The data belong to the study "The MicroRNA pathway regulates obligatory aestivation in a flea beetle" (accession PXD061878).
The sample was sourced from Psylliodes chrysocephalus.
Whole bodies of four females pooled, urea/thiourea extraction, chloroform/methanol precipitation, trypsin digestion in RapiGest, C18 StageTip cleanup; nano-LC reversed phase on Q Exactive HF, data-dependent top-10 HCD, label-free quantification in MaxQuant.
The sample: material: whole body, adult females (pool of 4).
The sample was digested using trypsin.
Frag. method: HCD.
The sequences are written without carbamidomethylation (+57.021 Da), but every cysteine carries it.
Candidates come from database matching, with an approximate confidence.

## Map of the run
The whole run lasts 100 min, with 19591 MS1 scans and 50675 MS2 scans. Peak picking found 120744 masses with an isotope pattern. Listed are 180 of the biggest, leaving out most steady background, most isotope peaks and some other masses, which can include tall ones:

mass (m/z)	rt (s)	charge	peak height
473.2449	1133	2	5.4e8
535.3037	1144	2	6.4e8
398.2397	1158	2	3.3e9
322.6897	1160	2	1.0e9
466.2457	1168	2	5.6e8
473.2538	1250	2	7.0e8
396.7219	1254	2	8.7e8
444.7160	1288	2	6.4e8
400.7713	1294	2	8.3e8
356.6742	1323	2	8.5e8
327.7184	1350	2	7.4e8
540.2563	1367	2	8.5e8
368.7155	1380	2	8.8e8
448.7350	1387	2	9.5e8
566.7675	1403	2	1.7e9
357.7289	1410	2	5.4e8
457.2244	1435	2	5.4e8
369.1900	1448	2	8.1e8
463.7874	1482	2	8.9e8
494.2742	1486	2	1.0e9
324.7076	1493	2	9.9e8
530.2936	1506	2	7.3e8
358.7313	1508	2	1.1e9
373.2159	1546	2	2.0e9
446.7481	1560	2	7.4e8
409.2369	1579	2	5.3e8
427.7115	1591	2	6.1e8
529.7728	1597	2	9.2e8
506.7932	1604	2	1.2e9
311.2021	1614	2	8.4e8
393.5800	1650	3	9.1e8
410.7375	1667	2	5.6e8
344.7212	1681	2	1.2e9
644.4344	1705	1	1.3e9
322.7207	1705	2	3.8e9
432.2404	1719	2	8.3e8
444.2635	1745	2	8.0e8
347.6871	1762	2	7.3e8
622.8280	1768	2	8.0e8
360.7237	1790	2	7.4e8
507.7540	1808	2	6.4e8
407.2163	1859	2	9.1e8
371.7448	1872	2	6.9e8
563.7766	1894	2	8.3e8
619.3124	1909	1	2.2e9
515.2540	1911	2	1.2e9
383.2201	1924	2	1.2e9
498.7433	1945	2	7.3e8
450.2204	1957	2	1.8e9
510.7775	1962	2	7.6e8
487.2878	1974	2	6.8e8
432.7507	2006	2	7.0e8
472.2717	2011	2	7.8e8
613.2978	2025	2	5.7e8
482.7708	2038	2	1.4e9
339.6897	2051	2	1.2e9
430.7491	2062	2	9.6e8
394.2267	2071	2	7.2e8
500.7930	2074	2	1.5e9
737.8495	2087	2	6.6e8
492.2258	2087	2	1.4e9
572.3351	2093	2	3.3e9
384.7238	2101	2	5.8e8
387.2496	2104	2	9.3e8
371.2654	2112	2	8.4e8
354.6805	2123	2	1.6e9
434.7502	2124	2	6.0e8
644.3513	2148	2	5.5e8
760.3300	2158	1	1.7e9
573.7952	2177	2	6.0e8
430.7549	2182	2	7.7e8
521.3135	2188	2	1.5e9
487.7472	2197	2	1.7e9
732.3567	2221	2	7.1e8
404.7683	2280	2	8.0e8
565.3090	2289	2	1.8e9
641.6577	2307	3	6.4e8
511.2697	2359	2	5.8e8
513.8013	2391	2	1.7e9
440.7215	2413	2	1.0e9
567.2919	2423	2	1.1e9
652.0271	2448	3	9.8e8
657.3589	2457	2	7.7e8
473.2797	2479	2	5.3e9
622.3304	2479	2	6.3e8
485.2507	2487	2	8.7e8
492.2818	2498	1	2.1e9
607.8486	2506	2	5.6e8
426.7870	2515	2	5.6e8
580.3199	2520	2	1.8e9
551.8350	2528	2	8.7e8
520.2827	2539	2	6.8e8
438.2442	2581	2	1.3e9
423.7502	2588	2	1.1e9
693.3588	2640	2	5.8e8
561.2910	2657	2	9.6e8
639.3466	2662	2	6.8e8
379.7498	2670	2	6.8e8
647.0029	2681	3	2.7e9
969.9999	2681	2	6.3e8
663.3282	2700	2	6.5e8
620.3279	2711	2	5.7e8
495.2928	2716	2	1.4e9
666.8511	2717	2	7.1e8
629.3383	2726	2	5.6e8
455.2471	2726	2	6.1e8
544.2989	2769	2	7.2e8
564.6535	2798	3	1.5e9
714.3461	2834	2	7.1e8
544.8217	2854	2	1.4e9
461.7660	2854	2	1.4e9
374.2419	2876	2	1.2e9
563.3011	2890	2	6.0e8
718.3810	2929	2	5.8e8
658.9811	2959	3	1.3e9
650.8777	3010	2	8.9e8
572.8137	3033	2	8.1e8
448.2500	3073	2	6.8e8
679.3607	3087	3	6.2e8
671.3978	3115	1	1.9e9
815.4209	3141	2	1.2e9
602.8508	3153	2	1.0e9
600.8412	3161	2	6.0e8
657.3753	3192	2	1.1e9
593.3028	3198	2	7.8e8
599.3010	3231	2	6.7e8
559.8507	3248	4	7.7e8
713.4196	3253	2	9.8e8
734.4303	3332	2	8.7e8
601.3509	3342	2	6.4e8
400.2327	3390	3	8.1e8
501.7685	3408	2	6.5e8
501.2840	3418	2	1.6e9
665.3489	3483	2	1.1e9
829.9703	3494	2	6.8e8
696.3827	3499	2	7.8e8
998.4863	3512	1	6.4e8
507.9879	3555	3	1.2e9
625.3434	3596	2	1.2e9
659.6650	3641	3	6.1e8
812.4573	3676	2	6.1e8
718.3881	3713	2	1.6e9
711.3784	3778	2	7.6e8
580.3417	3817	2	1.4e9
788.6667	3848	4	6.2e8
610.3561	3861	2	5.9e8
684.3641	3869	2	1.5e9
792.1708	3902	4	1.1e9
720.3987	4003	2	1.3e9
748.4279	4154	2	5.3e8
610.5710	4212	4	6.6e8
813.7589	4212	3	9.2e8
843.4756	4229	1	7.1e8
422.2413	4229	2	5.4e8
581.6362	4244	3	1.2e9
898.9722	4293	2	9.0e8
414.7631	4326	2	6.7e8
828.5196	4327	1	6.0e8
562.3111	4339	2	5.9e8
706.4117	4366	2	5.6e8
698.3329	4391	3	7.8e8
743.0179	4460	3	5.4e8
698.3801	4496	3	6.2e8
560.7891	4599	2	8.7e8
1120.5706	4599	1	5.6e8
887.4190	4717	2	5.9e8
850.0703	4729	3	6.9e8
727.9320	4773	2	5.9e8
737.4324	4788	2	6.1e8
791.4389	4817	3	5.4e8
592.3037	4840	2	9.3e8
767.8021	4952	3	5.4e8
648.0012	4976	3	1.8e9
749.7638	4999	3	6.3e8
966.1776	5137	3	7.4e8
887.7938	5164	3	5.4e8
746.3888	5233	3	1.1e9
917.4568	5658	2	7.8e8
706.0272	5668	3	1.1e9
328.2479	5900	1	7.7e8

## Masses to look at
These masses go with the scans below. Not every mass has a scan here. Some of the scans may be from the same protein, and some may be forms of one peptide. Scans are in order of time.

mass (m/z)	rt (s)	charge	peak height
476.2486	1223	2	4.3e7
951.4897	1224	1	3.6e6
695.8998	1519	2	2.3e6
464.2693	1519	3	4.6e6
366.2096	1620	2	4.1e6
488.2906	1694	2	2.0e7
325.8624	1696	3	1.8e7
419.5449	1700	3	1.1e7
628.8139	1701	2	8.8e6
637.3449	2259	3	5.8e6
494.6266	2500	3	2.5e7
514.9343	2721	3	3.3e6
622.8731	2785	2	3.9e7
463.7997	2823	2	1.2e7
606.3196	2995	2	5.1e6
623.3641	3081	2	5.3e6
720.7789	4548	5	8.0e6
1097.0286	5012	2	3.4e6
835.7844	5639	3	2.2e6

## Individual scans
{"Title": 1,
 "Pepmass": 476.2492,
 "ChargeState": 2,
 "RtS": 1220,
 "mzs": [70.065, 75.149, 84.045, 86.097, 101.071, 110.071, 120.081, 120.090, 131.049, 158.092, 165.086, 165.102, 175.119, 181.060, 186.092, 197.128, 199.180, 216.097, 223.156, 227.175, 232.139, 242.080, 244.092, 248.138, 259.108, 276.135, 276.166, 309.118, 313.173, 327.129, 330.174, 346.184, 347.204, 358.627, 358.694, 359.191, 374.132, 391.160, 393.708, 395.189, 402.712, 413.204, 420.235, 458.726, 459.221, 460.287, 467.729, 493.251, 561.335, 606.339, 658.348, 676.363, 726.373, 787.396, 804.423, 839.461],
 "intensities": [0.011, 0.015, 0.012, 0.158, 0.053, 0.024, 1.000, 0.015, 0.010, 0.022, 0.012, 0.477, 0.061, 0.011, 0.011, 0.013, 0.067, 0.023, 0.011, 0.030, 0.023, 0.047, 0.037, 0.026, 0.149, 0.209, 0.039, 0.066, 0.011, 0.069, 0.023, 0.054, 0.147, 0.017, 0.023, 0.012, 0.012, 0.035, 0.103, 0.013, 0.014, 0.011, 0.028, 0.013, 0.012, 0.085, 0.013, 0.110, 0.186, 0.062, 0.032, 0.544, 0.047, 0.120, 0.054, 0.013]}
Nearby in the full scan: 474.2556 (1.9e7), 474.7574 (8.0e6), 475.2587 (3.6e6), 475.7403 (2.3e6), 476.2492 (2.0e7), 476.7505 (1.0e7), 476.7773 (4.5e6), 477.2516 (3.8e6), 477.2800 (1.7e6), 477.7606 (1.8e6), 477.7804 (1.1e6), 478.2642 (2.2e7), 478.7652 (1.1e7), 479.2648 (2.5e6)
Likeliest peptide: FQDTIATR
Probability correct: 99%
Also possible: none
Source protein: NADH dehydrogenase [ubiquinone] 1 alpha subcomplex subunit 7 (PSYICH_LOCUS5800, A0A9P0CS29)
Interpreted peaks: 84.045 -> Q-NH3 immonium; 86.097 -> L/I immonium; 101.071 -> Q immonium; 120.081 -> F immonium; 158.092 -> y1-NH3; 175.119 -> y1; 216.097 -> int. QD-CO; 244.092 -> int. QD; 248.138 -> a2; 259.108 -> b2-NH3; 276.135 -> b2; 276.166 -> y2; 330.174 -> y3-NH3; 347.204 -> y3; 374.132 -> b3-NH3; 391.160 -> b3; 393.708 -> y7-H2O^2+; 402.712 -> y7^2+; 460.287 -> y4; 467.729 -> parent-NH3^2+; 561.335 -> y5; 658.348 -> y6-H2O; 676.363 -> y6; 787.396 -> y7-NH3; 804.423 -> y7

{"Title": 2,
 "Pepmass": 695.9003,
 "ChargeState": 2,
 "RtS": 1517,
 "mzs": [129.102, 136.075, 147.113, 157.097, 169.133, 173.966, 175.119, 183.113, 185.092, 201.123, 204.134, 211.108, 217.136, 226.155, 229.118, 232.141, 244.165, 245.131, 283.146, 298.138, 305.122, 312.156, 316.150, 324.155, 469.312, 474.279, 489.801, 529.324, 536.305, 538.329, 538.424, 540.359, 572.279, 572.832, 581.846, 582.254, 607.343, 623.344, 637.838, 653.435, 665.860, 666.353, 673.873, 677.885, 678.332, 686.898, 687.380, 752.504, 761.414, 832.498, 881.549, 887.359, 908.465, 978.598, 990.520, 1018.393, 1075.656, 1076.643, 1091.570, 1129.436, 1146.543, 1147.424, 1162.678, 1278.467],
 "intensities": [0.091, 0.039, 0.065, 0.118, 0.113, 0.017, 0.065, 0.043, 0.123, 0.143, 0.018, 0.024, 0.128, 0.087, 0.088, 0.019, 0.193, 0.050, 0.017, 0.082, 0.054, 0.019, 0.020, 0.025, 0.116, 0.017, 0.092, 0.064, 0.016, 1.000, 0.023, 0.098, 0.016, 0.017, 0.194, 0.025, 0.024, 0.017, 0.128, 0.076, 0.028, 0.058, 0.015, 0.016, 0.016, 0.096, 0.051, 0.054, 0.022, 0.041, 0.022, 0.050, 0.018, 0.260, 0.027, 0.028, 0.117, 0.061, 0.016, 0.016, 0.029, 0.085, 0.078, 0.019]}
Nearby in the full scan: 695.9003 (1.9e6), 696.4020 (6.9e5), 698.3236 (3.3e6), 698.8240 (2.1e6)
Likeliest peptide: EVSPPEVIAPKPK
Probability correct: 99%
Also possible: none
Source protein: NADH dehydrogenase [ubiquinone] 1 alpha subcomplex subunit 7 (PSYICH_LOCUS5800, A0A9P0CS29)
Interpreted peaks: 129.102 -> y1-H2O; 147.113 -> y1; 157.097 -> int. SP-CO; 185.092 -> int. SP; 201.123 -> a2; 211.108 -> b2-H2O; 226.155 -> y2-H2O; 229.118 -> b2; 244.165 -> y2; 298.138 -> b3-H2O; 316.150 -> b3; 324.155 -> int. PPE; 469.312 -> y4; 489.801 -> y9^2+; 529.324 -> y10-H2O^2+; 536.305 -> int. PPEVI; 538.329 -> y10^2+; 572.832 -> y11-H2O^2+; 581.846 -> y11^2+; 607.343 -> int. PPEVIA; 653.435 -> y6; 686.898 -> parent-H2O^2+; 687.380 -> parent-NH3^2+; 752.504 -> y7; 881.549 -> y8; 978.598 -> y9; 1075.656 -> y10; 1162.678 -> y11

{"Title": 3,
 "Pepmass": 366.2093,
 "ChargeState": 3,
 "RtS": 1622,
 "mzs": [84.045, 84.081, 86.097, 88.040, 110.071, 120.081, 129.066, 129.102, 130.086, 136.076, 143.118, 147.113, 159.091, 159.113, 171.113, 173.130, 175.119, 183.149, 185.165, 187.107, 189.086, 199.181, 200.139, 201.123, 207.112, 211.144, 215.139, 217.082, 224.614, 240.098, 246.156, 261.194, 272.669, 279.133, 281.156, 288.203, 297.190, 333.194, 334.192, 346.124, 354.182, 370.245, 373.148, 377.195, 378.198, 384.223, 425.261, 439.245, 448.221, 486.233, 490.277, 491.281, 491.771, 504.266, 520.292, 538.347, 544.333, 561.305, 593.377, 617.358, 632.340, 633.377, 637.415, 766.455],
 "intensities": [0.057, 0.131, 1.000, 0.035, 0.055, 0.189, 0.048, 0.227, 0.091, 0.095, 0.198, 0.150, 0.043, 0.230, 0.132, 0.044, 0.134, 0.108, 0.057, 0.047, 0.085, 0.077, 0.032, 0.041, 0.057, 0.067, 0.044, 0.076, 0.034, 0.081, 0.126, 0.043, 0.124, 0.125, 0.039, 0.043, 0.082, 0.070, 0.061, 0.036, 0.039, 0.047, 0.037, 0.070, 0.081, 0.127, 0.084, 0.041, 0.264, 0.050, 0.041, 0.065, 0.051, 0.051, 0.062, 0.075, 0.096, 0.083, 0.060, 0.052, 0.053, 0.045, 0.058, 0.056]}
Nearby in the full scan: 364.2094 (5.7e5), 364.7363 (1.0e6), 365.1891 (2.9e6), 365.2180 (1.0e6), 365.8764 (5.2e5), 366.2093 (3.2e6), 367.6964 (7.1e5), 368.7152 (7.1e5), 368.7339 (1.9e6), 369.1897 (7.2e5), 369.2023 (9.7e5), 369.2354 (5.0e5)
Likeliest peptide: LSEEVIHLR picked at isotope +1
Probability correct: 98%
Also possible: none
Source protein: Uncharacterized protein (PSYICH_LOCUS11264, A0A9P0D387)
Interpreted peaks: 84.045 -> E-H2O immonium; 86.097 -> L/I immonium; 110.071 -> H immonium; 173.130 -> a2; 175.119 -> y1; 201.123 -> b2; 288.203 -> y2; 346.124 -> int. SEE; 425.261 -> y3; 439.245 -> y7-H2O^2+; 491.771 -> y8^2+; 538.347 -> y4; 637.415 -> y5; 766.455 -> y6

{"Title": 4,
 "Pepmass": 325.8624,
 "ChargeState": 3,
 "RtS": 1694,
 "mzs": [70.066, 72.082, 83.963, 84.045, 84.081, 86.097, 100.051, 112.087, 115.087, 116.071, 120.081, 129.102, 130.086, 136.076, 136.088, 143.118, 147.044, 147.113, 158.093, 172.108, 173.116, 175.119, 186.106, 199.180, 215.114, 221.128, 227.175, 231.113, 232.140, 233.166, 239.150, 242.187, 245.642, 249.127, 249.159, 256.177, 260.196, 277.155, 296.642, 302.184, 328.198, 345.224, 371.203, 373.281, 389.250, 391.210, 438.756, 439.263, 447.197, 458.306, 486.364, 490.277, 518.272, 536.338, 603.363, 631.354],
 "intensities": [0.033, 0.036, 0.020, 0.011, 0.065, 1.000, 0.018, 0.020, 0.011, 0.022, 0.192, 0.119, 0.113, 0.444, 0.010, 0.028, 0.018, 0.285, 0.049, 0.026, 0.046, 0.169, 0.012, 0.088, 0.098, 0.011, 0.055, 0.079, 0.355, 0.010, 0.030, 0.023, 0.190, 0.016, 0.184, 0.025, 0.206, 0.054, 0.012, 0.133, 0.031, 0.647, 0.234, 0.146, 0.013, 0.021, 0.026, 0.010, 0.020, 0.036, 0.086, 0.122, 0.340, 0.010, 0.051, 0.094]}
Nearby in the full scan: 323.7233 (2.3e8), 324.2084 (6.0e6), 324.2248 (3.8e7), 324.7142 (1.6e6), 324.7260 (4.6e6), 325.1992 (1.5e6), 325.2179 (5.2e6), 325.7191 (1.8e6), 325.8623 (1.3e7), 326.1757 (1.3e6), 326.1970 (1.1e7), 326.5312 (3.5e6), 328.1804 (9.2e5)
Likeliest peptide: VRDFLLGR
Probability correct: 99%
Also possible: none
Source protein: NADH dehydrogenase [ubiquinone] 1 alpha subcomplex subunit 7 (PSYICH_LOCUS5800, A0A9P0CS29)
Interpreted peaks: 72.082 -> V immonium; 86.097 -> L/I immonium; 112.087 -> R-NH3 immonium; 120.081 -> b2-NH3^2+; 158.093 -> y1-NH3; 173.116 -> y3^2+; 175.119 -> y1; 186.106 -> b3^2+; 199.180 -> int. LL-CO; 215.114 -> y2-NH3; 227.175 -> int. LL; 232.140 -> y2; 239.150 -> b2-NH3; 256.177 -> b2; 328.198 -> y3-NH3; 345.224 -> y3; 371.203 -> b3; 438.756 -> y7^2+; 458.306 -> y4; 490.277 -> a4; 518.272 -> b4; 603.363 -> a5; 631.354 -> b5

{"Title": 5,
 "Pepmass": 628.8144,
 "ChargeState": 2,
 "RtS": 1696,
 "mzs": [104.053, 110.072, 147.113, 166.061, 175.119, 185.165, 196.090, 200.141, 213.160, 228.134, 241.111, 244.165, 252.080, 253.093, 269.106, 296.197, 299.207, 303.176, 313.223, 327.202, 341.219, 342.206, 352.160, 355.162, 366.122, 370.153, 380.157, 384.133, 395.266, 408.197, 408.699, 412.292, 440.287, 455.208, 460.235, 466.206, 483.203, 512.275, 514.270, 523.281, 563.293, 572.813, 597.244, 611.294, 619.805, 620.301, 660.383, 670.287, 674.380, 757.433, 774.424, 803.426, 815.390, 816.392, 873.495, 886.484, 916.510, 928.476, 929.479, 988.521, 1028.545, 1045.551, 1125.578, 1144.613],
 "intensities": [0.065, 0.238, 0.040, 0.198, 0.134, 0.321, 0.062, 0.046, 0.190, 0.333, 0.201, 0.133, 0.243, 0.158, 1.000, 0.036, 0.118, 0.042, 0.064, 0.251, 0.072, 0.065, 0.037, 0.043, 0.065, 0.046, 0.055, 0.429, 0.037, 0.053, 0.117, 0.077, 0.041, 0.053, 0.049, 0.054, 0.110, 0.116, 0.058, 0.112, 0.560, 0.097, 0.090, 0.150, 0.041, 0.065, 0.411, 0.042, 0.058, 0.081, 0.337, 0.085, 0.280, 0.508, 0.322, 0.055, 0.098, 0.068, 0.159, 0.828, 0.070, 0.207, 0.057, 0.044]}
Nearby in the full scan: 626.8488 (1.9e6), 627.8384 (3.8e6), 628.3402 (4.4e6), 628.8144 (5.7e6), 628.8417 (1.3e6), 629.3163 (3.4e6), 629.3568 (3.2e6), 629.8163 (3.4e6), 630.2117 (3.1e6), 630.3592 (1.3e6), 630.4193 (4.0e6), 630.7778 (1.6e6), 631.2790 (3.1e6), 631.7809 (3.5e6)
Likeliest peptide: MHDVNPFLQR
Probability correct: 99%
Also possible: none
Source protein: NADH dehydrogenase [ubiquinone] 1 alpha subcomplex subunit 7 (PSYICH_LOCUS5800, A0A9P0CS29)
Interpreted peaks: 104.053 -> M immonium; 110.072 -> H immonium; 175.119 -> y1; 241.111 -> a2; 253.093 -> int. HD; 269.106 -> b2; 303.176 -> y2; 352.160 -> int. HDV; 366.122 -> b3-H2O; 384.133 -> b3; 455.208 -> a4; 466.206 -> int. HDVN; 483.203 -> b4; 563.293 -> y9^2+; 597.244 -> b5; 619.805 -> parent-H2O^2+; 620.301 -> parent-NH3^2+; 660.383 -> y5; 774.424 -> y6; 873.495 -> y7; 988.521 -> y8; 1125.578 -> y9
Another precursor seems to contribute: GGIVLPEQAQDK, 2+, precursor 627.84. Ions: 147.113 -> y1; 228.134 -> b3; 327.202 -> b4; 440.287 -> b5; 815.390 -> y7; 928.476 -> y8

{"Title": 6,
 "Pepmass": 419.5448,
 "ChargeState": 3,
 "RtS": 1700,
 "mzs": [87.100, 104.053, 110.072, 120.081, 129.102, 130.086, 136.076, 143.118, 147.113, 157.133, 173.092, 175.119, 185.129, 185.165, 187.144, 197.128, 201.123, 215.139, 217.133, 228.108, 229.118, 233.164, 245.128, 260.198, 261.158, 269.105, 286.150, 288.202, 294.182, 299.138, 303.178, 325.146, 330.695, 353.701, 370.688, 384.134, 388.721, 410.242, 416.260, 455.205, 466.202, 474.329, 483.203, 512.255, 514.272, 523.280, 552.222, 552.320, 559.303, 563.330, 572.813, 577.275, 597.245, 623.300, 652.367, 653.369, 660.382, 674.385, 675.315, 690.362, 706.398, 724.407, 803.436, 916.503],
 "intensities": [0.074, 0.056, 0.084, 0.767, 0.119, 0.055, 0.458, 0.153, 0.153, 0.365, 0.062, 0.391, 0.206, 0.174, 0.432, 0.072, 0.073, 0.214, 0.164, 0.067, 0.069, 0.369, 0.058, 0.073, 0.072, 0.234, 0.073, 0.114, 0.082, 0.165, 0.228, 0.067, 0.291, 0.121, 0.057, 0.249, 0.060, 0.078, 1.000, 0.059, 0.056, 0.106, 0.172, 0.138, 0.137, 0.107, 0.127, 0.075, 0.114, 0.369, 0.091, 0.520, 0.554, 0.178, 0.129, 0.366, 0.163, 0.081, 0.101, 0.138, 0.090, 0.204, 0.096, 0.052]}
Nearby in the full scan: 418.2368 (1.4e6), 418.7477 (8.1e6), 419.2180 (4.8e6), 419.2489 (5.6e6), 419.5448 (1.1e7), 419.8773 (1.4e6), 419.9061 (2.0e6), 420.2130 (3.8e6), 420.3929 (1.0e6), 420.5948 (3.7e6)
The same neutral mass as scan 5, at another charge and at about the same time. The peaks in common include that scan's b2, b3, b4, b5, y1, y2 and y5.
Likeliest peptide: MHDVNPFLQR
Probability correct: 99%
Also possible: none
Source protein: NADH dehydrogenase [ubiquinone] 1 alpha subcomplex subunit 7 (PSYICH_LOCUS5800, A0A9P0CS29)
Interpreted peaks: 104.053 -> M immonium; 110.072 -> H immonium; 120.081 -> F immonium; 175.119 -> y1; 269.105 -> b2; 286.150 -> y2-NH3; 303.178 -> y2; 330.695 -> y5^2+; 384.134 -> b3; 416.260 -> y3; 455.205 -> a4; 466.202 -> int. HDVN; 483.203 -> b4; 563.330 -> y4; 597.245 -> b5; 660.382 -> y5

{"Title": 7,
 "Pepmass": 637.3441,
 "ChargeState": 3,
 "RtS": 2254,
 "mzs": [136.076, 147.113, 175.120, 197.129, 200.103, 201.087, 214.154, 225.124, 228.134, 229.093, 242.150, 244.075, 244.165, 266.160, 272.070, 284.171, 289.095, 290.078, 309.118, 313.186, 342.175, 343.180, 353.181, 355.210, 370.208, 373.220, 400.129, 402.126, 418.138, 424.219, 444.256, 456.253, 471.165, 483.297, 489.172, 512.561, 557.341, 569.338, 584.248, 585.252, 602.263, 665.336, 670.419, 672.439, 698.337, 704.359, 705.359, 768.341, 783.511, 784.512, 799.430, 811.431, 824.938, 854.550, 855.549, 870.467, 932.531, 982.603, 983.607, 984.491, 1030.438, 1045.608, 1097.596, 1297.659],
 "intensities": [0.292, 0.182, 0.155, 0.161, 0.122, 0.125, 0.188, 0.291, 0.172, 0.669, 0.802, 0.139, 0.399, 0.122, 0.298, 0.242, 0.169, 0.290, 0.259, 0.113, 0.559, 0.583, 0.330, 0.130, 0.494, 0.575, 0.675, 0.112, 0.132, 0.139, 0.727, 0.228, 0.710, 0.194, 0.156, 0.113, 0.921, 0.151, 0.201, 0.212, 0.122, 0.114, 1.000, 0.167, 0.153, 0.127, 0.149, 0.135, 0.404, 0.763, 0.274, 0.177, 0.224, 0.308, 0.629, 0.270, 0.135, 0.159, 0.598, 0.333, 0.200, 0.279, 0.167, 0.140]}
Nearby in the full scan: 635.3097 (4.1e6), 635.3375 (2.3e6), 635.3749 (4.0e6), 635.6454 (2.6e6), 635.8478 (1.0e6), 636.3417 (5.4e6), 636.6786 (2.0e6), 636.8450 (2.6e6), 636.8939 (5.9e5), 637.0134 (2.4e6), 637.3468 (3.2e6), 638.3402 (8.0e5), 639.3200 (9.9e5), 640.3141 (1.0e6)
Likeliest peptide: IQQLQAELNAETLTAHK picked at isotope +2
Probability correct: 98%
Also possible: none
Source protein: Uncharacterized protein (PSYICH_LOCUS11264, A0A9P0D387)
Interpreted peaks: 147.113 -> y1; 214.154 -> a2; 225.124 -> b2-NH3; 242.150 -> b2; 266.160 -> y2-H2O; 284.171 -> y2; 313.186 -> int. LQA; 353.181 -> b3-NH3; 355.210 -> y3; 370.208 -> b3; 456.253 -> y4; 483.297 -> b4; 569.338 -> y5; 704.359 -> y13-H2O^2+; 799.430 -> y7; 811.431 -> b7; 824.938 -> y15-H2O^2+; 870.467 -> y8; 1097.596 -> y10

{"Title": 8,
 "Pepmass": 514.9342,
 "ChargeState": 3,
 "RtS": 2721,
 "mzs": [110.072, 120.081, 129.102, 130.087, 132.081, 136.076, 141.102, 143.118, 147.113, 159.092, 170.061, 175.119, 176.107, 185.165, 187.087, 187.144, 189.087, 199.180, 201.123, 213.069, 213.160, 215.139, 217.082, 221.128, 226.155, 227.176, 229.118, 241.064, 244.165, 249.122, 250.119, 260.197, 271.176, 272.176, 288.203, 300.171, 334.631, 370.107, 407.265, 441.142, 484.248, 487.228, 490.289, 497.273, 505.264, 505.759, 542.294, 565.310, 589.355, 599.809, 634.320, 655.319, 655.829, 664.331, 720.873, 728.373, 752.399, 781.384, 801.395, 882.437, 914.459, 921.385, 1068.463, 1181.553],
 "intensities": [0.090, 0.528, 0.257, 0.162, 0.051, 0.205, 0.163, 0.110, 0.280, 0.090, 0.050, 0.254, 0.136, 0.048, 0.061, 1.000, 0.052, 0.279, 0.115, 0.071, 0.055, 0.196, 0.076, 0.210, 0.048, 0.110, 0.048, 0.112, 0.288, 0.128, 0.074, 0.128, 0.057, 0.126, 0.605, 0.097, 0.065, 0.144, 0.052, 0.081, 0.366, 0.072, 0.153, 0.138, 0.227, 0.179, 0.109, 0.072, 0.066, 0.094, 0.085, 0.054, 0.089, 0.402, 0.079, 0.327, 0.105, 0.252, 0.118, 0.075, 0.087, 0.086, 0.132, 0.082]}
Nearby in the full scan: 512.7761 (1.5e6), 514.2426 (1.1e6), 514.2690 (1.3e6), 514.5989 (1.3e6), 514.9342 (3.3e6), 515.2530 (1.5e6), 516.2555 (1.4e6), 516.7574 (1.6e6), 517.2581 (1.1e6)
Likeliest peptide: TLEDYDRIEFIK picked at isotope +1
Probability correct: 99%
Also possible: none
Source protein: Uncharacterized protein (PSYICH_LOCUS3726, A0A9P0GA51)
Interpreted peaks: 120.081 -> F immonium; 129.102 -> y1-H2O; 130.087 -> y1-NH3; 136.076 -> Y immonium; 147.113 -> y1; 187.144 -> a2; 215.139 -> b2; 260.197 -> y2; 407.265 -> y3; 542.294 -> y8^2+; 599.809 -> y9^2+; 655.319 -> y10-H2O^2+; 664.331 -> y10^2+; 720.873 -> y11^2+

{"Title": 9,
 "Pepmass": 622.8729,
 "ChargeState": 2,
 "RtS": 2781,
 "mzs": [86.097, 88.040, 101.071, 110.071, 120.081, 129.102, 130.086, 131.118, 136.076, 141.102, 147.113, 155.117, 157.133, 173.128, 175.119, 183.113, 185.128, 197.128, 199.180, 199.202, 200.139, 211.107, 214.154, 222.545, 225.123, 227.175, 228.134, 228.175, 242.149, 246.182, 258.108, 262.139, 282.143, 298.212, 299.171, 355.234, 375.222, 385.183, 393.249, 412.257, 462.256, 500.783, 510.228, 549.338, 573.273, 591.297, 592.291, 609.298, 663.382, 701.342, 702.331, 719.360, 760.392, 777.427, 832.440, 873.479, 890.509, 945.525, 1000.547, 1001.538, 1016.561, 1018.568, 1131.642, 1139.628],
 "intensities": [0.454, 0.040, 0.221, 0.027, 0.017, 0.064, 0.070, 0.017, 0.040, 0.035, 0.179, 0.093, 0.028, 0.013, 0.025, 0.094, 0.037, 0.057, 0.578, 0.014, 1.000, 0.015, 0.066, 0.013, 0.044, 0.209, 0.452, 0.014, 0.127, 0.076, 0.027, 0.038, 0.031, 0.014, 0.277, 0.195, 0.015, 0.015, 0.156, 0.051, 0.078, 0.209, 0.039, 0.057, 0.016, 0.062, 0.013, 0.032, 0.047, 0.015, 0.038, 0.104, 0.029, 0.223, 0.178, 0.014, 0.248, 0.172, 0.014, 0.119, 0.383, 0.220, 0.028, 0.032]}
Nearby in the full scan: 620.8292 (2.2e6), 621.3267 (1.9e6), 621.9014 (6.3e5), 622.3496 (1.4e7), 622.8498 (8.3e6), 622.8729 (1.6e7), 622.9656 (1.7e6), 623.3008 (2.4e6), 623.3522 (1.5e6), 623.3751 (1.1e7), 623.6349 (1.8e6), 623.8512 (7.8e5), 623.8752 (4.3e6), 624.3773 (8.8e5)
Likeliest peptide: LLQINNGVFVK
Probability correct: 99%
Also possible: none
Source protein: Large ribosomal subunit protein uL30 (PSYICH_LOCUS6623, A0A9P0GEJ5)
Interpreted peaks: 86.097 -> L/I immonium; 101.071 -> Q immonium; 120.081 -> F immonium; 129.102 -> y1-H2O; 130.086 -> y1-NH3; 147.113 -> y1; 199.180 -> a2; 227.175 -> b2; 246.182 -> y2; 355.234 -> b3; 385.183 -> int. NNGV; 393.249 -> y3; 549.338 -> y5; 663.382 -> y6; 760.392 -> y7-NH3; 777.427 -> y7; 873.479 -> y8-NH3; 890.509 -> y8; 1001.538 -> y9-NH3; 1018.568 -> y9; 1131.642 -> y10
Another precursor seems to contribute: NIALLQESLDK, 2+, precursor 622.35. Ions: 228.134 -> b2; 262.139 -> y2; 299.171 -> b3; 375.222 -> y3; 412.257 -> b4; 462.256 -> y4; 591.297 -> y5; 719.360 -> y6; 832.440 -> y7; 945.525 -> y8; 1016.561 -> y9

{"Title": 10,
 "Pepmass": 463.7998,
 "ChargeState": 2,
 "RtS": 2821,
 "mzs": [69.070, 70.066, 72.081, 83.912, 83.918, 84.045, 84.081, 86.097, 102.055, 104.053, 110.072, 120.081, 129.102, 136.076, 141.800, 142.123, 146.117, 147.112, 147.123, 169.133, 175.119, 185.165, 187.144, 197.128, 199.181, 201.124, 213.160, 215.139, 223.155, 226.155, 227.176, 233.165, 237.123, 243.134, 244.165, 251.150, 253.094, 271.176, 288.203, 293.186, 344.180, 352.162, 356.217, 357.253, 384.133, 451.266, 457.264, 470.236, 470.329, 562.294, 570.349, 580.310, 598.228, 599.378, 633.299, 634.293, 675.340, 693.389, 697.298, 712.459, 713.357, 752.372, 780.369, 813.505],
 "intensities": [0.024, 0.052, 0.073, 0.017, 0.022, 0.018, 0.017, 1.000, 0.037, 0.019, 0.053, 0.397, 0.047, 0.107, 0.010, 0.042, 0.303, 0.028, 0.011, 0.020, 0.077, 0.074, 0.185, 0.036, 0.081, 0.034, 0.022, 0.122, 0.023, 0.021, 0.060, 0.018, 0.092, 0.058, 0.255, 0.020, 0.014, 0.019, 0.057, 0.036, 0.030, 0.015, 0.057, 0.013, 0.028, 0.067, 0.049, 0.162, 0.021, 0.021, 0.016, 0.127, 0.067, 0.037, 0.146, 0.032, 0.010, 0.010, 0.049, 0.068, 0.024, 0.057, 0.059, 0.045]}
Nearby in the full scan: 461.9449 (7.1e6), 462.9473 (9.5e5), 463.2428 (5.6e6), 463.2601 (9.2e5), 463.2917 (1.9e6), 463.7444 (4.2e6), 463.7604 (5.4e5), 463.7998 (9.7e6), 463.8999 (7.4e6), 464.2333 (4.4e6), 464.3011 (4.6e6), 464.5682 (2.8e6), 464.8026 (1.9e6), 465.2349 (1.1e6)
Likeliest peptide: ITLEIIPK
Probability correct: 95%
Also possible: none
Source protein: Uncharacterized protein (PSYICH_LOCUS11264, A0A9P0D387)
Interpreted peaks: 70.066 -> P immonium; 84.045 -> E-H2O immonium; 84.081 -> K-NH3 immonium; 86.097 -> L/I immonium; 102.055 -> E immonium; 129.102 -> y1-H2O; 147.112 -> y1; 187.144 -> a2; 197.128 -> b2-H2O; 199.181 -> int. II-CO; 215.139 -> b2; 226.155 -> y2-H2O; 227.176 -> int. II; 243.134 -> int. LE; 244.165 -> y2; 344.180 -> int. TLE; 356.217 -> int. LEI; 357.253 -> y3; 457.264 -> b4; 470.329 -> y4; 570.349 -> b5; 599.378 -> y5; 712.459 -> y6; 813.505 -> y7
Another precursor seems to contribute: MDHVDVIEYLR, 3+, precursor 463.90. Ions: 175.119 -> y1; 288.203 -> y2; 384.133 -> b3; 451.266 -> y3; 580.310 -> y4; 598.228 -> b5; 693.389 -> y5; 697.298 -> b6

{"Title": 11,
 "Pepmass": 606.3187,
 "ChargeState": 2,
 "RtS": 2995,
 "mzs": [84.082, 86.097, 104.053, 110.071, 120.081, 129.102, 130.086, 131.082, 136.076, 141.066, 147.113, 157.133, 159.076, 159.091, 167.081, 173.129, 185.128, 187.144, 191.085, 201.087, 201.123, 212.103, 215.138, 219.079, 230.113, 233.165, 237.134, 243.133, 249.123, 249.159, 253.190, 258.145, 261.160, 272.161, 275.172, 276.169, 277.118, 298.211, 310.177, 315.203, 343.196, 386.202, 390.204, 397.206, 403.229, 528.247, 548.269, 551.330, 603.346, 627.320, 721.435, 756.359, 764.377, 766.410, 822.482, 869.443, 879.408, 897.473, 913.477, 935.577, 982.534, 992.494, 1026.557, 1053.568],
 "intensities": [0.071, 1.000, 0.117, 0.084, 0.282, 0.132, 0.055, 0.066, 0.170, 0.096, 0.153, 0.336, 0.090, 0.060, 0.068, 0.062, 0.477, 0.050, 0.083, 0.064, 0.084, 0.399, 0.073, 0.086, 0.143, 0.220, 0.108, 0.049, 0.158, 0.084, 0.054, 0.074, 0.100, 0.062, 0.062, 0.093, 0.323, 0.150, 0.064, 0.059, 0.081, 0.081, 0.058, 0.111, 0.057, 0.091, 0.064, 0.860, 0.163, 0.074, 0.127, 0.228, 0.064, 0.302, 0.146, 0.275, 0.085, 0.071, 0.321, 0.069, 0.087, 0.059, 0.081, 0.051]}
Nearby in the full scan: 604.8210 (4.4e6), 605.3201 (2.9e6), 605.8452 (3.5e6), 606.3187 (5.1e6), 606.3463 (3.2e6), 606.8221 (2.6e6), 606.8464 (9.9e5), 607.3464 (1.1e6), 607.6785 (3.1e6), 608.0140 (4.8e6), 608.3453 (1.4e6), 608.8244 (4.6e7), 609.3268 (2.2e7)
Likeliest peptide: GTALLEVMSYK
Probability correct: 99%
Also possible: none
Source protein: Ribosome maturation protein SBDS (PSYICH_LOCUS1454, A0A9P0CCB6)
Interpreted peaks: 84.082 -> K-NH3 immonium; 86.097 -> L/I immonium; 104.053 -> M immonium; 129.102 -> y1-H2O; 130.086 -> y1-NH3; 131.082 -> a2; 136.076 -> Y immonium; 141.066 -> b2-H2O; 147.113 -> y1; 159.076 -> b2; 212.103 -> b3-H2O; 230.113 -> b3; 298.211 -> int. ALL; 310.177 -> y2; 315.203 -> a4; 343.196 -> b4; 397.206 -> y3; 528.247 -> y4; 627.320 -> y5; 756.359 -> y6; 869.443 -> y7; 982.534 -> y8; 1053.568 -> y9

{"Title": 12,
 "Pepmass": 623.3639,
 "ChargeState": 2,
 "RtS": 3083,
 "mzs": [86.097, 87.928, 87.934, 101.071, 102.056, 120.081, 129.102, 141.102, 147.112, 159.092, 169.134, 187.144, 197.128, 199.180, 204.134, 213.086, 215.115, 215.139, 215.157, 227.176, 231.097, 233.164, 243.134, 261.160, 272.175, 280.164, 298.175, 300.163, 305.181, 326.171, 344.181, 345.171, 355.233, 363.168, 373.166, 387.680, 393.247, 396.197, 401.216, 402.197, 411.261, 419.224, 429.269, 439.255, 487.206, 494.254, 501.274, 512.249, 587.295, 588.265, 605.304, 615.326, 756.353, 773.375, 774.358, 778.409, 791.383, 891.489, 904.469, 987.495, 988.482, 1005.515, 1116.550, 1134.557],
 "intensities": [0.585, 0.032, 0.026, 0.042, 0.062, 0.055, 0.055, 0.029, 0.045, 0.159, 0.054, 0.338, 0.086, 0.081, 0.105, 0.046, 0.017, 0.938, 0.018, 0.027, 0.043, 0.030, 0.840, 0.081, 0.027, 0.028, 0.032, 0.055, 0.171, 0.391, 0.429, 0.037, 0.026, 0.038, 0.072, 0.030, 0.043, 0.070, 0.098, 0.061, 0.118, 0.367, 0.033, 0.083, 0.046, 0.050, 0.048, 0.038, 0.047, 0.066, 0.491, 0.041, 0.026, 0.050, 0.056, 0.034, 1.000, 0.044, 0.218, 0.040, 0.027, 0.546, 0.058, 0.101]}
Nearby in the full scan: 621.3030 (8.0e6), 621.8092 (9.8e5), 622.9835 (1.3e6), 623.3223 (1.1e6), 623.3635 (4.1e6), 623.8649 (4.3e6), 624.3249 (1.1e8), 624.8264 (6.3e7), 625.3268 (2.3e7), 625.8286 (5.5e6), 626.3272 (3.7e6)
Likeliest peptide: no peptide assigned

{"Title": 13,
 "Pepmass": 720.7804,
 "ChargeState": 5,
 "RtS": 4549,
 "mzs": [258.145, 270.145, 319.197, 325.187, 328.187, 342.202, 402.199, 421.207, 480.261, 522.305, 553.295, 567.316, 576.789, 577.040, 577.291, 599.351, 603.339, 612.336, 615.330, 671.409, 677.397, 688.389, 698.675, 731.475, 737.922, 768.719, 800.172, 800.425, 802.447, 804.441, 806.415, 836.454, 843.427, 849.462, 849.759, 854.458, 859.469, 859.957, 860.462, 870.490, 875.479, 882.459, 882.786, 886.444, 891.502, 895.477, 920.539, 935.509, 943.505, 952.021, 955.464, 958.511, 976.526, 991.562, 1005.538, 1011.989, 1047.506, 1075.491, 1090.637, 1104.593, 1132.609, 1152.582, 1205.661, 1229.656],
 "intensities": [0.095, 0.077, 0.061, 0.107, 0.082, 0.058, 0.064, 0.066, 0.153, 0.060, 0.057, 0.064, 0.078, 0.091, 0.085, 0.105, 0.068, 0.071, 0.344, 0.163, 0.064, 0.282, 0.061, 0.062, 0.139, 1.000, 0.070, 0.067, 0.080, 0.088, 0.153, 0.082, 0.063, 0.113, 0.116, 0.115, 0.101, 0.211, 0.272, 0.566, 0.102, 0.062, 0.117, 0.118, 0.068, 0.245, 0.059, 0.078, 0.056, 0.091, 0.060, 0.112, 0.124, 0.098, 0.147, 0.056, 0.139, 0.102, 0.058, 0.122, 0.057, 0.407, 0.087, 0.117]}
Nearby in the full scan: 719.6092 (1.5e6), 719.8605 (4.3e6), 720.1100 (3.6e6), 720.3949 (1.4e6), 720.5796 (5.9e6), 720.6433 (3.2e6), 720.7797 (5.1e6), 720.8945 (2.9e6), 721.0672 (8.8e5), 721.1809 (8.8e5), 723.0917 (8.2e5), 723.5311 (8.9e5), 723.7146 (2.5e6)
Likeliest peptide: STVNPILEVVEIPIANHFEEHPPKDDFELLR picked at isotope +2
Probability correct: 90%
Also possible: none
Source protein: Uncharacterized protein (PSYICH_LOCUS11264, A0A9P0D387)
Interpreted peaks: 270.145 -> b3-H2O; 325.187 -> int. NPI; 328.187 -> int. EVV; 342.202 -> int. LEV; 402.199 -> b4; 612.336 -> b6; 615.330 -> y10^2+; 677.397 -> y5; 698.675 -> y17^3+; 768.719 -> y19^3+; 806.415 -> y20^3+; 836.454 -> b8-H2O; 854.458 -> b8; 882.459 -> y22^3+; 882.786 -> y22^3+ iso1; 886.444 -> y14^2+; 1011.989 -> y16^2+; 1047.506 -> y17^2+; 1132.609 -> y9; 1152.582 -> y19^2+; 1229.656 -> y10

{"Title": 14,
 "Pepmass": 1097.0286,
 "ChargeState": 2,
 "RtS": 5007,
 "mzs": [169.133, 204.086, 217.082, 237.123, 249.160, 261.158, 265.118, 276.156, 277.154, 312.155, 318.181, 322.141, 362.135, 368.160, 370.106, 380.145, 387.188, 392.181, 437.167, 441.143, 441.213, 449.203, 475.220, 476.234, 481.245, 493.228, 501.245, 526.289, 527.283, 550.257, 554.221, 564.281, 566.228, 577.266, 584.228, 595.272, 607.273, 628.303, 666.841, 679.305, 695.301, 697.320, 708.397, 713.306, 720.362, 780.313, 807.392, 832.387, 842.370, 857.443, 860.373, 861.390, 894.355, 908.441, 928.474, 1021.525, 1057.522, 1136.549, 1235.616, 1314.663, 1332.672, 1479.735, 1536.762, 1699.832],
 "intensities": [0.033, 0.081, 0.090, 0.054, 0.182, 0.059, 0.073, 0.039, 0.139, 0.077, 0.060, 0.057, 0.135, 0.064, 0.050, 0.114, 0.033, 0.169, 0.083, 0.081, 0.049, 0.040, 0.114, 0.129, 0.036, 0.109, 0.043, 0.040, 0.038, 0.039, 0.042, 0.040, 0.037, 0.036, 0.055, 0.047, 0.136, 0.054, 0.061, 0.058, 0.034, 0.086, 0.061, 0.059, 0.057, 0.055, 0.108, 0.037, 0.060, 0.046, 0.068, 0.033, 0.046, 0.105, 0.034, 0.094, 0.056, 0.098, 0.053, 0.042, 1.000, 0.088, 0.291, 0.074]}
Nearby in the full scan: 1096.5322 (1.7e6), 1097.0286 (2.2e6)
Likeliest peptide: unidentified

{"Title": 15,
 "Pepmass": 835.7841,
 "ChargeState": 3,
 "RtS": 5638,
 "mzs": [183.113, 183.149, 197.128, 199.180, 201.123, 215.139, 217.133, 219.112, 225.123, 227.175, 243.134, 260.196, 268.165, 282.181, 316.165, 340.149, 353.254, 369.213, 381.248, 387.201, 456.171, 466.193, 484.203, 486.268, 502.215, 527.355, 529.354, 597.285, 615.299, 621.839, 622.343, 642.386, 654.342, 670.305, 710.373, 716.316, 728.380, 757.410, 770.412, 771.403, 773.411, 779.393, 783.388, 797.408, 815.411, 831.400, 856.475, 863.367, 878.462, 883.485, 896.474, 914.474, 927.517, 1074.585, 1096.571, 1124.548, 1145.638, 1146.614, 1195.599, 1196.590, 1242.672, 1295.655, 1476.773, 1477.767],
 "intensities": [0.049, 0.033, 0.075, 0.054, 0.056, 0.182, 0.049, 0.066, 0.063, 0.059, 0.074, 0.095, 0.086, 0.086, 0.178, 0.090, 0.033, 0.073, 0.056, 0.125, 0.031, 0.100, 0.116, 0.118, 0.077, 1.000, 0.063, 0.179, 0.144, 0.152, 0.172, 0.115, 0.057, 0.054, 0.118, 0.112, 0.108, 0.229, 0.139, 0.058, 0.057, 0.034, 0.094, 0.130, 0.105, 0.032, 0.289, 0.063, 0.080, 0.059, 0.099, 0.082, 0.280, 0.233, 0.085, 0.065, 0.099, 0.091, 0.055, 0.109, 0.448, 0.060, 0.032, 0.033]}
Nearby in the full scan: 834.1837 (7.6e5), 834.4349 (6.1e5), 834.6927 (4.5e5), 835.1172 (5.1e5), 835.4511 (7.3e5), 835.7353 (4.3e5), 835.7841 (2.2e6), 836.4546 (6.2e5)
Likeliest peptide: EIDSGLLSVISFPAFAVDDPGLIK picked at isotope +2
Probability correct: 99%
Also possible: none
Source protein: Phosphorylase b kinase regulatory subunit (PSYICH_LOCUS5691, A0A9P0CV40)
Interpreted peaks: 183.113 -> int. LS-H2O; 199.180 -> int. LL-CO; 201.123 -> int. LS; 215.139 -> a2; 219.112 -> int. AF; 225.123 -> b2-H2O; 227.175 -> int. LL; 243.134 -> b2; 260.196 -> y2; 268.165 -> int. PGL; 316.165 -> int. FPA; 340.149 -> b3-H2O; 381.248 -> int. PGLI; 387.201 -> int. PAFA; 484.203 -> b5-H2O; 486.268 -> int. PAFAV; 502.215 -> b5; 527.355 -> y5; 597.285 -> b6-H2O; 615.299 -> b6; 621.839 -> y12^2+; 622.343 -> y12^2+ iso1; 642.386 -> y6; 710.373 -> b7-H2O; 728.380 -> b7; 757.410 -> y7; 797.408 -> b8-H2O; 815.411 -> b8; 856.475 -> y8; 896.474 -> b9-H2O; 914.474 -> b9; 927.517 -> y9; 1074.585 -> y10; 1242.672 -> y12; 1476.773 -> y14; 1477.767 -> y14 iso1

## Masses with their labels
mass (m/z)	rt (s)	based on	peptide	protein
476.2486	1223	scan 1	FQDTIATR	NADH dehydrogenase [ubiquinone] 1 alpha subcomplex subunit 7 (A0A9P0CS29)
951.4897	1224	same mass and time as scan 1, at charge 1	FQDTIATR	NADH dehydrogenase [ubiquinone] 1 alpha subcomplex subunit 7 (A0A9P0CS29)
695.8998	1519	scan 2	EVSPPEVIAPKPK	NADH dehydrogenase [ubiquinone] 1 alpha subcomplex subunit 7 (A0A9P0CS29)
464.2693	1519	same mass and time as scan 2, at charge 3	EVSPPEVIAPKPK	NADH dehydrogenase [ubiquinone] 1 alpha subcomplex subunit 7 (A0A9P0CS29)
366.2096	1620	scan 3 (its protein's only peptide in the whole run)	LSEEVIHLR picked at isotope +1	Uncharacterized protein (A0A9P0D387) (rests on one peptide)
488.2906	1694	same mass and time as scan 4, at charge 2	VRDFLLGR	NADH dehydrogenase [ubiquinone] 1 alpha subcomplex subunit 7 (A0A9P0CS29)
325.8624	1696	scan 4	VRDFLLGR	NADH dehydrogenase [ubiquinone] 1 alpha subcomplex subunit 7 (A0A9P0CS29)
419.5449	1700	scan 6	MHDVNPFLQR	NADH dehydrogenase [ubiquinone] 1 alpha subcomplex subunit 7 (A0A9P0CS29)
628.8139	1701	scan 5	MHDVNPFLQR	NADH dehydrogenase [ubiquinone] 1 alpha subcomplex subunit 7 (A0A9P0CS29)
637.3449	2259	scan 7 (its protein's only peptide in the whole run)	IQQLQAELNAETLTAHK picked at isotope +2	Uncharacterized protein (A0A9P0D387) (rests on one peptide)
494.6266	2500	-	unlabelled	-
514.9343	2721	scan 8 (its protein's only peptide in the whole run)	TLEDYDRIEFIK picked at isotope +1	Uncharacterized protein (A0A9P0GA51) (rests on one peptide)
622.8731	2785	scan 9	LLQINNGVFVK	Large ribosomal subunit protein uL30 (A0A9P0GEJ5)
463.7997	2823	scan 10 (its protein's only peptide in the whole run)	ITLEIIPK	Uncharacterized protein (A0A9P0D387) (rests on one peptide)
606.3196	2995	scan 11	GTALLEVMSYK	Ribosome maturation protein SBDS (A0A9P0CCB6)
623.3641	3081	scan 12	unlabelled	-
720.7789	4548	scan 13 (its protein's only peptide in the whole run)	STVNPILEVVEIPIANHFEEHPPKDDFELLR picked at isotope +2	Uncharacterized protein (A0A9P0D387) (rests on one peptide)
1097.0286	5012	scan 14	unlabelled	-
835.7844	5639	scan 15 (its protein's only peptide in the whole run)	EIDSGLLSVISFPAFAVDDPGLIK picked at isotope +2	Phosphorylase b kinase regulatory subunit (A0A9P0CV40) (rests on one peptide)

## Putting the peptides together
- Scans 1, 2, 4, 5 and 6: 4 peptides of NADH dehydrogenase [ubiquinone] 1 alpha subcomplex subunit 7 (PSYICH_LOCUS5800, A0A9P0CS29). These scans cover residues 9-26, 34-41 and 69-81 of its 104 residues.
- Scans 3, 7, 10 and 13: 4 peptides of Uncharacterized protein (PSYICH_LOCUS11264, A0A9P0D387). These scans cover residues 135-165, 394-410, 629-636 and 800-808 of its 898 residues.